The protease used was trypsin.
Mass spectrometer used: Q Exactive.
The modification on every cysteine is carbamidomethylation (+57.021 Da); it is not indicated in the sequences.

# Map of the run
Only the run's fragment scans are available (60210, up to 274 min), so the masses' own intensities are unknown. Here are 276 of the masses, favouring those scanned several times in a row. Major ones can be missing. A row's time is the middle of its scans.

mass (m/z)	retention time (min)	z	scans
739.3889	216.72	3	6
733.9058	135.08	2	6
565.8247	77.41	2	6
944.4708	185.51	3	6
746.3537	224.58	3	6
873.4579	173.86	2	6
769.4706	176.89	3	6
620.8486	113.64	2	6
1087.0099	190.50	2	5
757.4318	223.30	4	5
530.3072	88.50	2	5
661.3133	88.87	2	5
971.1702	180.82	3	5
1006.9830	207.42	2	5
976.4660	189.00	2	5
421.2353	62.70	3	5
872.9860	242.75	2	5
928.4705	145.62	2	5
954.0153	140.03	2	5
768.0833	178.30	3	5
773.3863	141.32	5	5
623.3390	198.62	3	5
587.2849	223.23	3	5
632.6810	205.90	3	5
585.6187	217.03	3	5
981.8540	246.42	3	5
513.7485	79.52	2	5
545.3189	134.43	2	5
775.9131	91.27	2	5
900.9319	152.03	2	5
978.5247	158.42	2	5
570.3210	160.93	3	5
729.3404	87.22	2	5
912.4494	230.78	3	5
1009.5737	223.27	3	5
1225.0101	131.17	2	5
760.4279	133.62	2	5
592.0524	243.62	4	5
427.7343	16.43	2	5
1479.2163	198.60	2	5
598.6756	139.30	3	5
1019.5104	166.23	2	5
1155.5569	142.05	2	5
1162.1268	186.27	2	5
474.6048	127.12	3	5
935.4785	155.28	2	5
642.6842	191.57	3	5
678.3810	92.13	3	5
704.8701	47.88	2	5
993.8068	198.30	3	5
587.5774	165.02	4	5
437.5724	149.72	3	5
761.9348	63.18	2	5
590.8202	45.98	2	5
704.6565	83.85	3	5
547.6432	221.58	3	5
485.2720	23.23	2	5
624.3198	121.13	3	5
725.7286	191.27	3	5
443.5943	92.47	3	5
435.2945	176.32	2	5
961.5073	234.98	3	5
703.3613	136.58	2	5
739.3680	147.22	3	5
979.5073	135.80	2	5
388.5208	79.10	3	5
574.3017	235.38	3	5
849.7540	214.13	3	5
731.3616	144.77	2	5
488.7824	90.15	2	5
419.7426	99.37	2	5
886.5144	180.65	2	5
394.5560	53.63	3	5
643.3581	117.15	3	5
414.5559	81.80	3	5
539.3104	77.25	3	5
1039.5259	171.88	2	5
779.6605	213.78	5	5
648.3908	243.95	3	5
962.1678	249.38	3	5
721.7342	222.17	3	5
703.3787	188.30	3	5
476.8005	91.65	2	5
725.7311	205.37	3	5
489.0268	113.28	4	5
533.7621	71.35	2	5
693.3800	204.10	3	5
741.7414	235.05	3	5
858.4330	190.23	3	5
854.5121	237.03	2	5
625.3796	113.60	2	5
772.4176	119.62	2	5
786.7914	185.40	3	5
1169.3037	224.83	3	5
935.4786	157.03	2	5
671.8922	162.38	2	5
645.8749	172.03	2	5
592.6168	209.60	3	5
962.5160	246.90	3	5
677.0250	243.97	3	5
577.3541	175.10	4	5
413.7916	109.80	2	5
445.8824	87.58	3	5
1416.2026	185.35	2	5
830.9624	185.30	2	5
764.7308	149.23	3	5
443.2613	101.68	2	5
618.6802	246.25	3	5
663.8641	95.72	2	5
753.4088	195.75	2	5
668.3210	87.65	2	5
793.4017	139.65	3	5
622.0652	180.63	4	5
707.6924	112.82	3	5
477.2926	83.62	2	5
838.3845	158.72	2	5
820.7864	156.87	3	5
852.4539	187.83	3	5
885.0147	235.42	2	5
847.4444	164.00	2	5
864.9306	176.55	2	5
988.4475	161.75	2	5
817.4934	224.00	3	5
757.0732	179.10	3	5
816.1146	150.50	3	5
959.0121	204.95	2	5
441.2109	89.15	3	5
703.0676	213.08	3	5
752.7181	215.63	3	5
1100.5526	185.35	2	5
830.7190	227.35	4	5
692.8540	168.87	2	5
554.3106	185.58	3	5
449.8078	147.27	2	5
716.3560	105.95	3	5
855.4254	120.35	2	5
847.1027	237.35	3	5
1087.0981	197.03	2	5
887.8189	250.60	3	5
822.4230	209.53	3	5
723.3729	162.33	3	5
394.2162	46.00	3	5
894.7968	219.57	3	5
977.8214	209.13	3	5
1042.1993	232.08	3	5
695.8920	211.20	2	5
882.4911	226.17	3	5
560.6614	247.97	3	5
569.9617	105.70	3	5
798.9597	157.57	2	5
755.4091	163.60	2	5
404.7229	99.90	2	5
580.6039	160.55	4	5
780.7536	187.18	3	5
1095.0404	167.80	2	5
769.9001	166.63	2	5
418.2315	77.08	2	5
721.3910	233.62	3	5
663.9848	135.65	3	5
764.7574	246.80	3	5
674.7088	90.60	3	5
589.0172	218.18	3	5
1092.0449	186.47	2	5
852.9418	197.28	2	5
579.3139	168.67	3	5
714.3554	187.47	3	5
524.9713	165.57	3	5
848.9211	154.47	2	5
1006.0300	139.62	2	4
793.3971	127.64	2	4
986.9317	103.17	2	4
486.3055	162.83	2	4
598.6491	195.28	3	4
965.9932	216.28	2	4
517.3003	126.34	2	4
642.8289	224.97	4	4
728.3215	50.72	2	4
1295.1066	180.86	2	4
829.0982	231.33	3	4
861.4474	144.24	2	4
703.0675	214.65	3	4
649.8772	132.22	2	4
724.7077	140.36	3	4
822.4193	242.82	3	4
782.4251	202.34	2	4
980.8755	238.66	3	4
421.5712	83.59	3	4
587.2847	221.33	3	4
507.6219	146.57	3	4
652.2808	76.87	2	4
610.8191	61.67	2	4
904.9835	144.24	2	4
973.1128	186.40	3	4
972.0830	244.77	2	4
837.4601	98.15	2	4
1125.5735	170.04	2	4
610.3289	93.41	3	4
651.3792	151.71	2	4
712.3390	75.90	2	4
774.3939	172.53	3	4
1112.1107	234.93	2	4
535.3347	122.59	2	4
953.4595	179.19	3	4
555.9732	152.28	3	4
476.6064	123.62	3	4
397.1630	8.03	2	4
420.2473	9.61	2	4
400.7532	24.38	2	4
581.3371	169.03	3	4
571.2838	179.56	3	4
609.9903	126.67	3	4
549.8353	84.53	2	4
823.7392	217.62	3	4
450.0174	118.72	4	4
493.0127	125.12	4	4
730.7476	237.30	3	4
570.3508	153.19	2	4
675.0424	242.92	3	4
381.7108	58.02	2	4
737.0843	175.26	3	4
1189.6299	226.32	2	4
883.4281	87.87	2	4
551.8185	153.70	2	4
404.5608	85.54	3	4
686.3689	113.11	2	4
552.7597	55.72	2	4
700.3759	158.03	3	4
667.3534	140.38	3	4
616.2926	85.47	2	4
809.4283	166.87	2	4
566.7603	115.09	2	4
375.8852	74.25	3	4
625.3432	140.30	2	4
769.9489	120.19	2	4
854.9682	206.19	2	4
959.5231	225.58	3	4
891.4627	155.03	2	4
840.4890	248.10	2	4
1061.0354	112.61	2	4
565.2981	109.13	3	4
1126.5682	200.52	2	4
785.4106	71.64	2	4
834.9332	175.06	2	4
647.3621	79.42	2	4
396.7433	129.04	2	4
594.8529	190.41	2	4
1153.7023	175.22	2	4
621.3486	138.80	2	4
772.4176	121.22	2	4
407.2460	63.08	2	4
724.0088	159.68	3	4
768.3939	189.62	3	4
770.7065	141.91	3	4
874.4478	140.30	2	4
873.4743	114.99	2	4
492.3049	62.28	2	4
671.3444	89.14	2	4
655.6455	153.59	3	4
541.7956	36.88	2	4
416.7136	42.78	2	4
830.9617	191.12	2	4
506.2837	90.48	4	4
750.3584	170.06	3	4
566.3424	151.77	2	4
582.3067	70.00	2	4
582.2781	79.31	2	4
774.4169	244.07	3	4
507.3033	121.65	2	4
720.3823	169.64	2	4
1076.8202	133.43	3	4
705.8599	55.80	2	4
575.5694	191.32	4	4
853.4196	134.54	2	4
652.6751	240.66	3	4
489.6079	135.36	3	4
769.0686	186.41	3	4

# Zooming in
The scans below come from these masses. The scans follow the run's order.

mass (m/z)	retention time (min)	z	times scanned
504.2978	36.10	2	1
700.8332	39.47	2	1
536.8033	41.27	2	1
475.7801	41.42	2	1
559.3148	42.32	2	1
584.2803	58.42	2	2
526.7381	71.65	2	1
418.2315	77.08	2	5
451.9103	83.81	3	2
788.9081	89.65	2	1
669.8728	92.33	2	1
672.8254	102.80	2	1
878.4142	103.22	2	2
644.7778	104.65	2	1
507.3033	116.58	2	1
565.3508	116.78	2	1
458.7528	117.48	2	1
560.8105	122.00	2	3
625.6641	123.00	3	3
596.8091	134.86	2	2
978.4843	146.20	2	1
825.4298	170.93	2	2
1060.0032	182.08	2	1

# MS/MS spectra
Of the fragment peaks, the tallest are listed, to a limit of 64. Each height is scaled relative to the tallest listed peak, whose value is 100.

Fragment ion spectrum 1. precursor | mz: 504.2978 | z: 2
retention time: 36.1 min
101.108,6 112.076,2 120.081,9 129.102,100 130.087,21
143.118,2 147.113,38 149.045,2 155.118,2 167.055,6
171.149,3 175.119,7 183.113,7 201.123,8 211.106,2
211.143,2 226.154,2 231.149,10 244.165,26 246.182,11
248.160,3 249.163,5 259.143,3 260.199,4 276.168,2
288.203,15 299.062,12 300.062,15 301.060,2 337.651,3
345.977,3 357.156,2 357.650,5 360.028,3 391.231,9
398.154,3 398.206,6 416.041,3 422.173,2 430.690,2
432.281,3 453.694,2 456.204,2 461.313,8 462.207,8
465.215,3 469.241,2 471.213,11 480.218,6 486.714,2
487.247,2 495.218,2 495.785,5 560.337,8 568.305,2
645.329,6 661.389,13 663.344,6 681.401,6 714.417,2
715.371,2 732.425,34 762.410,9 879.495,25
Best candidate: KFATGASVVK, 0.99
Identified fragments: 101.108 [a(1)] | 120.081 [immonium F] | 129.102 [y(1)-18] | 130.087 [y(1)-17] | 147.113 [y(1)] | 246.182 [y(2)] | 259.143 [b(2)-17] | 276.168 [b(2)] | 432.281 [y(4)] | 495.785 [precursor-17^2+] | 560.337 [y(6)] | 645.329 [b(7)-18] | 661.389 [y(7)] | 663.344 [b(7)] | 714.417 [y(8)-18] | 732.425 [y(8)] | 762.410 [b(8)] | 879.495 [y(9)]

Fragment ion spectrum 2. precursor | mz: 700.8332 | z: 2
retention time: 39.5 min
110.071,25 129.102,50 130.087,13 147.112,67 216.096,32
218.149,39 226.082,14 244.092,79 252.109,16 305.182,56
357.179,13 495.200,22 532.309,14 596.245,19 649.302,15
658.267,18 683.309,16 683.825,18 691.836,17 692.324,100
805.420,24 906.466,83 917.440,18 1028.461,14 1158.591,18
Best candidate: NENHTLCLNSAK, 0.99
Identified fragments: 110.071 [immonium H] | 129.102 [y(1)-18] | 130.087 [y(1)-17] | 147.112 [y(1)] | 216.096 [a(2)] | 218.149 [y(2)] | 226.082 [b(2)-18] | 244.092 [b(2)] | 252.109 [internal NH] | 305.182 [y(3)] | 495.200 [b(4)] | 532.309 [y(5)] | 596.245 [b(5)] | 691.836 [precursor-18^2+] | 692.324 [precursor-17^2+] | 805.420 [y(7)] | 906.466 [y(8)]

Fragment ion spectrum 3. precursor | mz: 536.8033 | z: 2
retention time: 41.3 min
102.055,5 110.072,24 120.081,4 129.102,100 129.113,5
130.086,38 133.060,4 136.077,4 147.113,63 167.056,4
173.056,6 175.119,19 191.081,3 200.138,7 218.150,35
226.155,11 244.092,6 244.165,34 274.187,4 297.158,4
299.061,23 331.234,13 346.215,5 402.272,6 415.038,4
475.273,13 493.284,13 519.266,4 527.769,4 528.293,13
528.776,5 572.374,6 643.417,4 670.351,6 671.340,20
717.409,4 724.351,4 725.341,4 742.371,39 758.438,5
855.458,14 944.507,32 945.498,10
Best candidate: KGEDAGLALAK, 0.99
Identified fragments: 102.055 [immonium E] | 129.102 [y(1)-18] | 130.086 [y(1)-17] | 147.113 [y(1)] | 200.138 [y(2)-18] | 218.150 [y(2)] | 244.092 [internal DAG] | 297.158 [b(3)-18] | 331.234 [y(3)] | 402.272 [y(4)] | 528.293 [precursor-17^2+] | 572.374 [y(6)] | 643.417 [y(7)] | 671.340 [b(7)] | 724.351 [b(8)-18] | 725.341 [b(8)-17] | 742.371 [b(8)] | 758.438 [y(8)] | 855.458 [b(9)] | 944.507 [y(10)]

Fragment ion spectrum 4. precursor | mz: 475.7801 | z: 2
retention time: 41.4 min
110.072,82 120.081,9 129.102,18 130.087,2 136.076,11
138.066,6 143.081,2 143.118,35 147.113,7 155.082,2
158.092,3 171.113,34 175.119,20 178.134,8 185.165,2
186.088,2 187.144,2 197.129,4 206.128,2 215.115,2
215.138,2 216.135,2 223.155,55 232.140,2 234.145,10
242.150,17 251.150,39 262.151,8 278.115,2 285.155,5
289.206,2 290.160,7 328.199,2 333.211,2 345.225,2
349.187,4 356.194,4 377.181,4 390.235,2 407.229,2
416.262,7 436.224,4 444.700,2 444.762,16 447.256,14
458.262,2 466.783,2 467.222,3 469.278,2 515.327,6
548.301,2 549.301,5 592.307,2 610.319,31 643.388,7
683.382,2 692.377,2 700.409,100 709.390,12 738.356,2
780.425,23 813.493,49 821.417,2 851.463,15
Best candidate: HLGQVAIGR, 0.99
Identified fragments: 110.072 [immonium H] | 158.092 [y(1)-17] | 175.119 [y(1)] | 186.088 [internal GQ] | 215.115 [y(2)-17] | 223.155 [a(2)] | 232.140 [y(2)] | 251.150 [b(2)] | 285.155 [internal GQV] | 290.160 [b(3)-18] | 328.199 [y(3)-17] | 345.225 [y(3)] | 356.194 [internal GQVA] | 416.262 [y(4)] | 515.327 [y(5)] | 643.388 [y(6)] | 683.382 [y(7)-17] | 700.409 [y(7)] | 813.493 [y(8)]
Another precursor seems to contribute: VAAVYGGVSK, charge 2, m/z 475.77; its peaks: 147.113 [y(1)] | 171.113 [b(2)] | 234.145 [y(2)] | 242.150 [b(3)] | 333.211 [y(3)] | 390.235 [y(4)] | 447.256 [y(5)] | 610.319 [y(6)] | 709.390 [y(7)] | 780.425 [y(8)] | 851.463 [y(9)]

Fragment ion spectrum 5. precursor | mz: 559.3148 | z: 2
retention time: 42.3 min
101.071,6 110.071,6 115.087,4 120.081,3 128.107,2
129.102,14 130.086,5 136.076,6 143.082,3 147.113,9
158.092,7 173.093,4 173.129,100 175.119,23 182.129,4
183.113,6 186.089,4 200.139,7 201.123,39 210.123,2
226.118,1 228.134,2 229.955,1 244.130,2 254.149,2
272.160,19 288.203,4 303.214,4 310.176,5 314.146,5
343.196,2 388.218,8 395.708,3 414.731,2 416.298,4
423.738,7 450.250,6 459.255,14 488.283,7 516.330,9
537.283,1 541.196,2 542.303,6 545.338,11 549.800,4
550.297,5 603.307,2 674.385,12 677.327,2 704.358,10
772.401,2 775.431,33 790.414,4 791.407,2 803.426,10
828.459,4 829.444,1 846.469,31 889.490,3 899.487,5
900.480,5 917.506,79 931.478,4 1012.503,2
Best candidate: SIAATEELKR, 0.99
Identified fragments: 115.087 [internal AA-28] | 143.082 [internal AA] | 158.092 [y(1)-17] | 173.093 [internal AT] | 173.129 [a(2)] | 175.119 [y(1)] | 183.113 [b(2)-18] | 201.123 [b(2)] | 226.118 [internal AAT-18] | 244.130 [internal AAT] | 254.149 [b(3)-18] | 272.160 [b(3)] | 303.214 [y(2)] | 343.196 [b(4)] | 388.218 [y(6)^2+] | 414.731 [y(7)-18^2+] | 416.298 [y(3)] | 423.738 [y(7)^2+] | 450.250 [y(8)-18^2+] | 459.255 [y(8)^2+] | 545.338 [y(4)] | 674.385 [y(5)] | 775.431 [y(6)] | 828.459 [y(7)-18] | 829.444 [y(7)-17] | 846.469 [y(7)] | 899.487 [y(8)-18] | 900.480 [y(8)-17] | 917.506 [y(8)]

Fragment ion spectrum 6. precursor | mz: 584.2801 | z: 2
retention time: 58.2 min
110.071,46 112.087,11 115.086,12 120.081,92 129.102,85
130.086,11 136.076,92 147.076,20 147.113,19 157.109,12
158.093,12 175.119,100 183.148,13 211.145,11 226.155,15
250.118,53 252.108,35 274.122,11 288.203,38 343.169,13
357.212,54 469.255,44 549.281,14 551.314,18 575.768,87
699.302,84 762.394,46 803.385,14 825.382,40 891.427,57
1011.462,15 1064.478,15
Best candidate: RGEPSGDFFR, 0.70
Identified fragments: 112.087 [immonium R-17] | 120.081 [immonium F] | 157.109 [y(1)-18] | 158.093 [y(1)-17] | 175.119 [y(1)] | 343.169 [b(3)] | 469.255 [y(3)] | 575.768 [precursor-17^2+] | 699.302 [b(7)] | 825.382 [y(7)] | 1011.462 [y(9)]

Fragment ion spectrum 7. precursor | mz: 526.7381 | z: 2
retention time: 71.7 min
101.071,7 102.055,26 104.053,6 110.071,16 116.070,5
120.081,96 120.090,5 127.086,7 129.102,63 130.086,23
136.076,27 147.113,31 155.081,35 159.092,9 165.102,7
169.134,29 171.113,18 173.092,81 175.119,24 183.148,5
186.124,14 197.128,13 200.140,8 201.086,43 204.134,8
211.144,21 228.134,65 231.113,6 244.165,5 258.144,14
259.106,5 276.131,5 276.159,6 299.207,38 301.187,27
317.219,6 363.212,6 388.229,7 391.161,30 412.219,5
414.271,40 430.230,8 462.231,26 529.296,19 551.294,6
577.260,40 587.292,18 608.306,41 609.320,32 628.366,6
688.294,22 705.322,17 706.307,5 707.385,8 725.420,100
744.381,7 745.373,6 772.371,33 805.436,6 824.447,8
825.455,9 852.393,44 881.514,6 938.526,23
Best candidate: AEFQDWEK, 0.99
Identified fragments: 101.071 [immonium Q] | 102.055 [immonium E] | 120.081 [immonium F] | 129.102 [y(1)-18] | 130.086 [y(1)-17] | 147.113 [y(1)] | 159.092 [immonium W] | 173.092 [a(2)] | 201.086 [b(2)] | 258.144 [y(2)-18] | 276.159 [y(2)] | 391.161 [internal FQD] | 462.231 [y(3)] | 577.260 [y(4)] | 688.294 [y(5)-17] | 705.322 [y(5)] | 852.393 [y(6)]

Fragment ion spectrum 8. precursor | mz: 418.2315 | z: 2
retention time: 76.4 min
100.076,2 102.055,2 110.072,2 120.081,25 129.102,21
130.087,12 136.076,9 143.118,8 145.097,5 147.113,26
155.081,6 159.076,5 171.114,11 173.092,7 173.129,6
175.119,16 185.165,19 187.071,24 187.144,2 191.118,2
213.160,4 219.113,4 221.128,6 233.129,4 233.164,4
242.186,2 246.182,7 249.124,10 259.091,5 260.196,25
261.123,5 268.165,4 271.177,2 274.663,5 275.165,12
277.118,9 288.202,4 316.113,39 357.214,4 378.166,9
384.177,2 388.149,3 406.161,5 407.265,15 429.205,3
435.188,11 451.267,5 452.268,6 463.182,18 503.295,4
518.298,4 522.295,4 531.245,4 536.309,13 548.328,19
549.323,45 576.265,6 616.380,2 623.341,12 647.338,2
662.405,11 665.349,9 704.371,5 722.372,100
Best candidate: IGEEFLK, 0.99
Identified fragments: 102.055 [immonium E] | 120.081 [immonium F] | 129.102 [y(1)-18] | 130.087 [y(1)-17] | 143.118 [a(2)] | 147.113 [y(1)] | 171.114 [b(2)] | 242.186 [y(2)-18] | 260.196 [y(2)] | 316.113 [internal GEE] | 388.149 [internal EEF-18] | 406.161 [internal EEF] | 407.265 [y(3)] | 463.182 [internal GEEF] | 518.298 [y(4)-18] | 536.309 [y(4)] | 576.265 [b(5)] | 647.338 [y(5)-18] | 665.349 [y(5)] | 722.372 [y(6)]

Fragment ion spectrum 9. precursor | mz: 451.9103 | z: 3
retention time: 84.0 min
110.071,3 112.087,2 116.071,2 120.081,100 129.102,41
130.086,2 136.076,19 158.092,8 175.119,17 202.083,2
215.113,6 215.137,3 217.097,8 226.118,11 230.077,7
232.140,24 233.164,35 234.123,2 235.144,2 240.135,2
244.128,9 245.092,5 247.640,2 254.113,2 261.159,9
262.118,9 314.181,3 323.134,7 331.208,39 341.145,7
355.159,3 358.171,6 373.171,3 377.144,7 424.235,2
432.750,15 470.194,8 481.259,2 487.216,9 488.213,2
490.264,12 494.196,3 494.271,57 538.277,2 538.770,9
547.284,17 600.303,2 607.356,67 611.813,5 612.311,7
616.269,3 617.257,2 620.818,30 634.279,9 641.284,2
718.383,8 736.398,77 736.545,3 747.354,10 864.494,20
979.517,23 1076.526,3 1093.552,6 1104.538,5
Best candidate: no reliable match

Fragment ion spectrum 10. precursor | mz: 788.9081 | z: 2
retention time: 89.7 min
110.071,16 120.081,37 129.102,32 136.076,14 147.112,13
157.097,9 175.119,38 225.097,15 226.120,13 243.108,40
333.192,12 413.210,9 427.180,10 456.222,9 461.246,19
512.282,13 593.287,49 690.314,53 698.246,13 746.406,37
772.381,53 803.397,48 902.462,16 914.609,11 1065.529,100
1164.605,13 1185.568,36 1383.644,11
Best candidate: GINQVYVIGGDGTQR, 0.99
Identified fragments: 136.076 [immonium Y] | 175.119 [y(1)] | 243.108 [internal NQ] | 413.210 [b(4)] | 461.246 [y(4)] | 512.282 [b(5)] | 690.314 [y(7)] | 803.397 [y(8)] | 902.462 [y(9)] | 1065.529 [y(10)] | 1164.605 [y(11)]

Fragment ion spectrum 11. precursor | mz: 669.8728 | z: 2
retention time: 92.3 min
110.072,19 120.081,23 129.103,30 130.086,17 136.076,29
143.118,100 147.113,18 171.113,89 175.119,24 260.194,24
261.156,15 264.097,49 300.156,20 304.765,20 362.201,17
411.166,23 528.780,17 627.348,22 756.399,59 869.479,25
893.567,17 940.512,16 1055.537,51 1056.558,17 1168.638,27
Best candidate: AVLDALGSHLTNK, 0.99
Identified fragments: 110.072 [immonium H] | 129.103 [y(1)-18] | 130.086 [y(1)-17] | 143.118 [a(2)] | 147.113 [y(1)] | 171.113 [b(2)] | 261.156 [y(2)] | 300.156 [internal LDA] | 362.201 [y(3)] | 756.399 [y(7)] | 869.479 [y(8)] | 940.512 [y(9)] | 1055.537 [y(10)] | 1168.638 [y(11)]

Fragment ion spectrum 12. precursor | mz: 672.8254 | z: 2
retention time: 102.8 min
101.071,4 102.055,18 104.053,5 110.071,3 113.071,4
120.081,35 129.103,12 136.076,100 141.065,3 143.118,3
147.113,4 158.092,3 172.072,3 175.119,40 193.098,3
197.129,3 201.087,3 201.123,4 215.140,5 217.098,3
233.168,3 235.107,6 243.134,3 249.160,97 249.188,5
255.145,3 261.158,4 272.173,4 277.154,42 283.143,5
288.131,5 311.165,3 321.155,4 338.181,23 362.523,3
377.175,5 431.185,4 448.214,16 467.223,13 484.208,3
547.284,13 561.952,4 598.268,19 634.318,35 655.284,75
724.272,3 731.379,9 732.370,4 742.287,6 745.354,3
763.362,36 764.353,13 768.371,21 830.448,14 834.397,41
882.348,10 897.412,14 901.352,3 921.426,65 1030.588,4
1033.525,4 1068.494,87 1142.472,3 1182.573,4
Best candidate: YLFSAESVASDR, 0.99
Identified fragments: 102.055 [immonium E] | 120.081 [immonium F] | 136.076 [immonium Y] | 158.092 [y(1)-17] | 175.119 [y(1)] | 201.087 [internal AE] | 217.098 [internal FS-18] | 235.107 [internal FS] | 249.160 [a(2)] | 261.158 [internal LF] | 277.154 [b(2)] | 377.175 [y(3)] | 431.185 [y(4)-17] | 448.214 [y(4)] | 547.284 [y(5)] | 634.318 [y(6)] | 745.354 [y(7)-18] | 763.362 [y(7)] | 834.397 [y(8)] | 921.426 [y(9)] | 1068.494 [y(10)]

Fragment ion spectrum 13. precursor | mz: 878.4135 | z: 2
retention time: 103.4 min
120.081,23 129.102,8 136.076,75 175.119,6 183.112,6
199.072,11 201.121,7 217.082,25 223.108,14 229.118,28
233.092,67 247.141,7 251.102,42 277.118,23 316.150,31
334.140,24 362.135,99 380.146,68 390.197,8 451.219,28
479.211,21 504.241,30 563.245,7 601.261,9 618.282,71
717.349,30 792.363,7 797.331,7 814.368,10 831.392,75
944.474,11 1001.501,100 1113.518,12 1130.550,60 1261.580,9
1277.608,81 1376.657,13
Best candidate: YSEVFEGINVNNNEK, 0.99
Identified fragments: 120.081 [immonium F] | 129.102 [y(1)-18] | 136.076 [immonium Y] | 199.072 [internal SE-18] | 201.121 [internal EV-28] | 217.082 [internal SE] | 223.108 [a(2)] | 229.118 [internal EV] | 233.092 [b(2)-18] | 247.141 [internal VF] | 251.102 [b(2)] | 277.118 [internal FE] | 316.150 [internal SEV] | 334.140 [internal FEG] | 362.135 [b(3)-18] | 380.146 [b(3)] | 390.197 [y(3)] | 451.219 [a(4)] | 479.211 [b(4)] | 504.241 [y(4)] | 601.261 [y(5)-17] | 618.282 [y(5)] | 717.349 [y(6)] | 814.368 [y(7)-17] | 831.392 [y(7)] | 944.474 [y(8)] | 1001.501 [y(9)] | 1113.518 [y(10)-17] | 1130.550 [y(10)] | 1277.608 [y(11)] | 1376.657 [y(12)]

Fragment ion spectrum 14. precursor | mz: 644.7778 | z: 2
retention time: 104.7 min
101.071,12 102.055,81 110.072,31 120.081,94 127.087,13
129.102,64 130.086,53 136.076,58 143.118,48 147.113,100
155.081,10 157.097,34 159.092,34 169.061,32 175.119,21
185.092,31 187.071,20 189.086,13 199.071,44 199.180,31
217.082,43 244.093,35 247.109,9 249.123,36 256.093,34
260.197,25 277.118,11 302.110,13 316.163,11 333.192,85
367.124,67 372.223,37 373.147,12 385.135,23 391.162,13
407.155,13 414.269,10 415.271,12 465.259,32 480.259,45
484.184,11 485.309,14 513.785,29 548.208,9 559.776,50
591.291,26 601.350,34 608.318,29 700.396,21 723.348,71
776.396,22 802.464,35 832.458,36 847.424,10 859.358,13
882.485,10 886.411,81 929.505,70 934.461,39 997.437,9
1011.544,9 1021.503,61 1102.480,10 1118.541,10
Best candidate: EGSEYDQFWK, 0.99
Identified fragments: 101.071 [immonium Q] | 102.055 [a(1)] | 120.081 [immonium F] | 129.102 [y(1)-18] | 130.086 [y(1)-17] | 136.076 [immonium Y] | 147.113 [y(1)] | 159.092 [immonium W] | 169.061 [b(2)-18] | 187.071 [b(2)] | 189.086 [internal SE-28] | 199.071 [internal SE-18] | 217.082 [internal SE] | 244.093 [internal DQ] | 256.093 [b(3)-18] | 316.163 [y(2)-17] | 333.192 [y(2)] | 385.135 [b(4)-18] | 391.162 [internal DQF] | 407.155 [internal YDQ] | 480.259 [y(3)] | 591.291 [y(4)-17] | 608.318 [y(4)] | 723.348 [y(5)] | 886.411 [y(6)] | 997.437 [y(7)-18] | 1102.480 [y(8)]

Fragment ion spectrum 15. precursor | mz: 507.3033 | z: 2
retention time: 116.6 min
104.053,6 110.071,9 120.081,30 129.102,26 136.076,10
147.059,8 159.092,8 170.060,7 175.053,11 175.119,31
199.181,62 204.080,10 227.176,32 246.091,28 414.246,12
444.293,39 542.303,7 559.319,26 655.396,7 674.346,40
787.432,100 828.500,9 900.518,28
Best candidate: ILLDDVGLR, 0.99
Identified fragments: 175.119 [y(1)] | 199.181 [a(2)] | 227.176 [b(2)] | 444.293 [y(4)] | 559.319 [y(5)] | 674.346 [y(6)] | 787.432 [y(7)] | 900.518 [y(8)]

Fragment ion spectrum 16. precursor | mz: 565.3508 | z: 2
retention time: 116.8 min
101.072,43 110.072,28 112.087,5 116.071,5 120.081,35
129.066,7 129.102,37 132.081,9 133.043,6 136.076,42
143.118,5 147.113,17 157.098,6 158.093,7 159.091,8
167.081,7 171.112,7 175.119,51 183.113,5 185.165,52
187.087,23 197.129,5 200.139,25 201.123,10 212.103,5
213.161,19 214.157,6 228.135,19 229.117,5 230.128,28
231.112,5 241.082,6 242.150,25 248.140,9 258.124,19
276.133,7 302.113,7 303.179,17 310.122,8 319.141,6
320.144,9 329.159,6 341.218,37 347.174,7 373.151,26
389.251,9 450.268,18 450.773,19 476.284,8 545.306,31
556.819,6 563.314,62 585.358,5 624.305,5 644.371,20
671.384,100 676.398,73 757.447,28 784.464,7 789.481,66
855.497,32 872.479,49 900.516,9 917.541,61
Best candidate: VLQLISSTLR, 0.99
Identified fragments: 101.072 [immonium Q] | 112.087 [immonium R-17] | 158.093 [y(1)-17] | 175.119 [y(1)] | 185.165 [a(2)] | 213.161 [b(2)] | 341.218 [b(3)] | 389.251 [y(3)] | 450.268 [y(8)-18^2+] | 450.773 [y(8)-18^2+ M+1] | 476.284 [y(4)] | 545.306 [y(5)-18] | 563.314 [y(5)] | 676.398 [y(6)] | 789.481 [y(7)] | 900.516 [y(8)-17] | 917.541 [y(8)]

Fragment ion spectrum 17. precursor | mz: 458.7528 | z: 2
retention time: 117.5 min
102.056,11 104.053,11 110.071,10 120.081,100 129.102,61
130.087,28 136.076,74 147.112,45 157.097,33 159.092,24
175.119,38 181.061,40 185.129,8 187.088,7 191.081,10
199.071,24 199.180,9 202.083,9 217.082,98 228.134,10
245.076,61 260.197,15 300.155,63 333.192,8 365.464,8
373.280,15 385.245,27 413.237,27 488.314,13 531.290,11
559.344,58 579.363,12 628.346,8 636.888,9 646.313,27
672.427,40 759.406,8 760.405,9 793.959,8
Best candidate: DEIADLLK, 0.99
Identified fragments: 102.056 [immonium E] | 129.102 [y(1)-18] | 130.087 [y(1)-17] | 147.112 [y(1)] | 217.082 [a(2)] | 245.076 [b(2)] | 260.197 [y(2)] | 300.155 [internal IAD] | 373.280 [y(3)] | 413.237 [internal IADL] | 559.344 [y(5)] | 672.427 [y(6)]

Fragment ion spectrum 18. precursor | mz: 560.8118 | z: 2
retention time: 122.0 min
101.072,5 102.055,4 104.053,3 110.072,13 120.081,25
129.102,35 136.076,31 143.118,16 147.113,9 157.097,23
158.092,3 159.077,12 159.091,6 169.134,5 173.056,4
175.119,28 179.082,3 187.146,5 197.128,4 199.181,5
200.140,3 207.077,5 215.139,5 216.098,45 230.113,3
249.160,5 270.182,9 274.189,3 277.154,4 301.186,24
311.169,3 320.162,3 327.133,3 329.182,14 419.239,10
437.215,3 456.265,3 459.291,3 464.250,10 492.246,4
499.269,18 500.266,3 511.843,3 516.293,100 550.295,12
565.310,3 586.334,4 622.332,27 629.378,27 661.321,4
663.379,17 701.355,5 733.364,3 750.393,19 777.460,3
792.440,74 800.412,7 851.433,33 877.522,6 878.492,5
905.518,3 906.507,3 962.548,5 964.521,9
Best candidate: TGGIYIPPFR, 0.99
Identified fragments: 120.081 [immonium F] | 136.076 [immonium Y] | 158.092 [y(1)-17] | 159.077 [b(2)] | 175.119 [y(1)] | 216.098 [b(3)] | 249.160 [internal IY-28] | 277.154 [internal IY] | 301.186 [a(4)] | 311.169 [b(4)-18] | 329.182 [b(4)] | 419.239 [y(3)] | 464.250 [a(5)] | 492.246 [b(5)] | 499.269 [y(4)-17] | 516.293 [y(4)] | 629.378 [y(5)] | 792.440 [y(6)] | 905.518 [y(7)] | 962.548 [y(8)]

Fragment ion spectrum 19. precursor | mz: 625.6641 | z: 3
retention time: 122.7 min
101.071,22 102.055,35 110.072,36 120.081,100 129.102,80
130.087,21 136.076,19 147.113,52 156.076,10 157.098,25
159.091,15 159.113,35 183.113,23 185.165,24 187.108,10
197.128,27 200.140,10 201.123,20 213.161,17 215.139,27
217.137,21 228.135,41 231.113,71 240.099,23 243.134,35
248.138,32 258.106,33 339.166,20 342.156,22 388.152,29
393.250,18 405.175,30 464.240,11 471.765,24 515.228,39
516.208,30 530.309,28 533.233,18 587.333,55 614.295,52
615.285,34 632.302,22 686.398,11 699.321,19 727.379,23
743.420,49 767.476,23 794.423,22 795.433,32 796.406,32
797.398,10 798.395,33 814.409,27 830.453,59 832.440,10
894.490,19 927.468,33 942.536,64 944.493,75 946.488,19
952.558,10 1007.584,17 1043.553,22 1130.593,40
Best candidate: unknown

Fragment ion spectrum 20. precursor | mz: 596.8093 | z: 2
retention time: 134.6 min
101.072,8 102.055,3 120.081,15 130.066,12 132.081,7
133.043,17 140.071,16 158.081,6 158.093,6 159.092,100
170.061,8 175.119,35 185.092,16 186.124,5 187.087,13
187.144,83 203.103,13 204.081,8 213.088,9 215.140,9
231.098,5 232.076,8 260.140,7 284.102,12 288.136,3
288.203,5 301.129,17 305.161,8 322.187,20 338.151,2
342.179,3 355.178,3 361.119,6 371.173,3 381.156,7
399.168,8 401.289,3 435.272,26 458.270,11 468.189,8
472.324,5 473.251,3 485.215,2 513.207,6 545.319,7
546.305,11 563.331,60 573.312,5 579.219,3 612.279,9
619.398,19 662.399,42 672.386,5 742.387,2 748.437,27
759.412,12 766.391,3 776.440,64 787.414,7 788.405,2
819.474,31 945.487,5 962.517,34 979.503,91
Best candidate: ETWNVQLFR, 0.99
Identified fragments: 101.072 [immonium Q] | 102.055 [a(1)] | 120.081 [immonium F] | 158.093 [y(1)-17] | 159.092 [immonium W] | 175.119 [y(1)] | 203.103 [a(2)] | 213.088 [b(2)-18] | 231.098 [b(2)] | 260.140 [internal TW-28] | 288.136 [internal TW] | 301.129 [internal WN] | 305.161 [y(2)-17] | 322.187 [y(2)] | 342.179 [internal NVQ] | 399.168 [b(3)-18] | 435.272 [y(3)] | 473.251 [y(7)-17^2+] | 513.207 [b(4)-18] | 545.319 [y(4)-18] | 546.305 [y(4)-17] | 563.331 [y(4)] | 612.279 [b(5)-18] | 662.399 [y(5)] | 759.412 [y(6)-17] | 776.440 [y(6)] | 945.487 [y(7)-17] | 962.517 [y(7)]
Another precursor seems to contribute: TICAEFAILR, charge 2, m/z 597.32; its peaks: 215.140 [b(2)] | 288.203 [y(2)] | 401.289 [y(3)] | 472.324 [y(4)] | 748.437 [y(6)] | 819.474 [y(7)] | 979.503 [y(8)]

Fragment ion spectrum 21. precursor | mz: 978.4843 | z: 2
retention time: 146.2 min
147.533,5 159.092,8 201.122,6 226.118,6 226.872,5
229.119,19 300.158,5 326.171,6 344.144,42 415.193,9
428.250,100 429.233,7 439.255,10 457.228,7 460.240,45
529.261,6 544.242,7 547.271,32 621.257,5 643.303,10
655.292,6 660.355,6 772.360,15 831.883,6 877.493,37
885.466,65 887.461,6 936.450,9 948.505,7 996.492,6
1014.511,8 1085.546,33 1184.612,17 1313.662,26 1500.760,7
Best candidate: VEDLWEVAEPQLSPSEK, 0.99
Identified fragments: 159.092 [immonium W] | 201.122 [a(2)] | 226.118 [internal PQ] | 229.119 [b(2)] | 344.144 [b(3)] | 429.233 [a(4)] | 457.228 [b(4)] | 460.240 [y(4)] | 529.261 [y(5)-18] | 544.242 [internal EDLW] | 547.271 [y(5)] | 643.303 [b(5)] | 660.355 [y(6)] | 772.360 [b(6)] | 885.466 [y(8)] | 996.492 [y(9)-18] | 1014.511 [y(9)] | 1085.546 [y(10)] | 1184.612 [y(11)] | 1313.662 [y(12)]

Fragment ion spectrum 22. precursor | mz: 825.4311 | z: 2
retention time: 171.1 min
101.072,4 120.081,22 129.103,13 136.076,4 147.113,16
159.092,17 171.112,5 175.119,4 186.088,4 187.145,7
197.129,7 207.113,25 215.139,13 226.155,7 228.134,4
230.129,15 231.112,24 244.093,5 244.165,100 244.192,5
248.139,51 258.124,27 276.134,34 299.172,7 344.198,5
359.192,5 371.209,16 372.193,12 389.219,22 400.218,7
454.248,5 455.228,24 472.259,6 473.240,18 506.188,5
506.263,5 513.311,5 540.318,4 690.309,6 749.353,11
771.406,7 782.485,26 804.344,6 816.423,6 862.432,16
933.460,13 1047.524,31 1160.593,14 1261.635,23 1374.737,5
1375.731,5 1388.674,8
Best candidate: QFLTLNALNEFDPK, 0.99
Identified fragments: 101.072 [a(1)] | 120.081 [immonium F] | 129.103 [y(1)-18] | 147.113 [y(1)] | 186.088 [internal NA] | 187.145 [internal LT-28] | 197.129 [internal LT-18] | 215.139 [internal LT] | 226.155 [y(2)-18] | 228.134 [internal LN] | 244.093 [internal NE] | 244.165 [y(2)] | 248.139 [a(2)] | 258.124 [b(2)-18] | 276.134 [b(2)] | 299.172 [internal LNA] | 359.192 [y(3)] | 371.209 [b(3)-18] | 372.193 [b(3)-17] | 389.219 [b(3)] | 400.218 [internal TLNA] | 472.259 [b(4)-18] | 473.240 [b(4)-17] | 506.188 [internal NEFD] | 506.263 [y(4)] | 749.353 [y(6)] | 771.406 [b(7)-17] | 816.423 [precursor-18^2+] | 862.432 [y(7)] | 933.460 [y(8)] | 1047.524 [y(9)] | 1160.593 [y(10)] | 1261.635 [y(11)] | 1374.737 [y(12)] | 1375.731 [y(12) M+1] | 1388.674 [b(12)-18]

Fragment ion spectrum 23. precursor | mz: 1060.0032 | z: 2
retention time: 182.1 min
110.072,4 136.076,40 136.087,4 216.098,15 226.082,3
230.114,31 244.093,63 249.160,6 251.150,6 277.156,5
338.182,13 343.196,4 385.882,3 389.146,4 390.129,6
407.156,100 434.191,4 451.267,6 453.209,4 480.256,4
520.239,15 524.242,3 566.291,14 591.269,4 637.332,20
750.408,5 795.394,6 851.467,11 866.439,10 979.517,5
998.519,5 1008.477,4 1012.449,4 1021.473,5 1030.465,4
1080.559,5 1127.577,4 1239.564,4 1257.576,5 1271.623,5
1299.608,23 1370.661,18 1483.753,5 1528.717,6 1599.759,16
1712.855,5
Best candidate: no confident match

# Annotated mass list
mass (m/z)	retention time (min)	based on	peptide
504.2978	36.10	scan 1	KFATGASVVK
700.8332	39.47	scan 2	NENHTLCLNSAK
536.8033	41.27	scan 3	KGEDAGLALAK
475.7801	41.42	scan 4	HLGQVAIGR
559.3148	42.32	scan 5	SIAATEELKR
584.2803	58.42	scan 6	RGEPSGDFFR (uncertain)
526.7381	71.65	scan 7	AEFQDWEK
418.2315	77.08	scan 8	IGEEFLK
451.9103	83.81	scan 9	not assigned
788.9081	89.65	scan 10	GINQVYVIGGDGTQR
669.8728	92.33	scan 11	AVLDALGSHLTNK
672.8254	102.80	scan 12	YLFSAESVASDR
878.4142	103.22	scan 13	YSEVFEGINVNNNEK
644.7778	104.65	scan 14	EGSEYDQFWK
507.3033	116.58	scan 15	ILLDDVGLR
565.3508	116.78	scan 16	VLQLISSTLR
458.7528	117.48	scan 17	DEIADLLK
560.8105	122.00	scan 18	TGGIYIPPFR
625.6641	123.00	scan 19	not assigned
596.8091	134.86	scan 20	ETWNVQLFR
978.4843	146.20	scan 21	VEDLWEVAEPQLSPSEK
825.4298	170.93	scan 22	QFLTLNALNEFDPK
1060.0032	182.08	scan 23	not assigned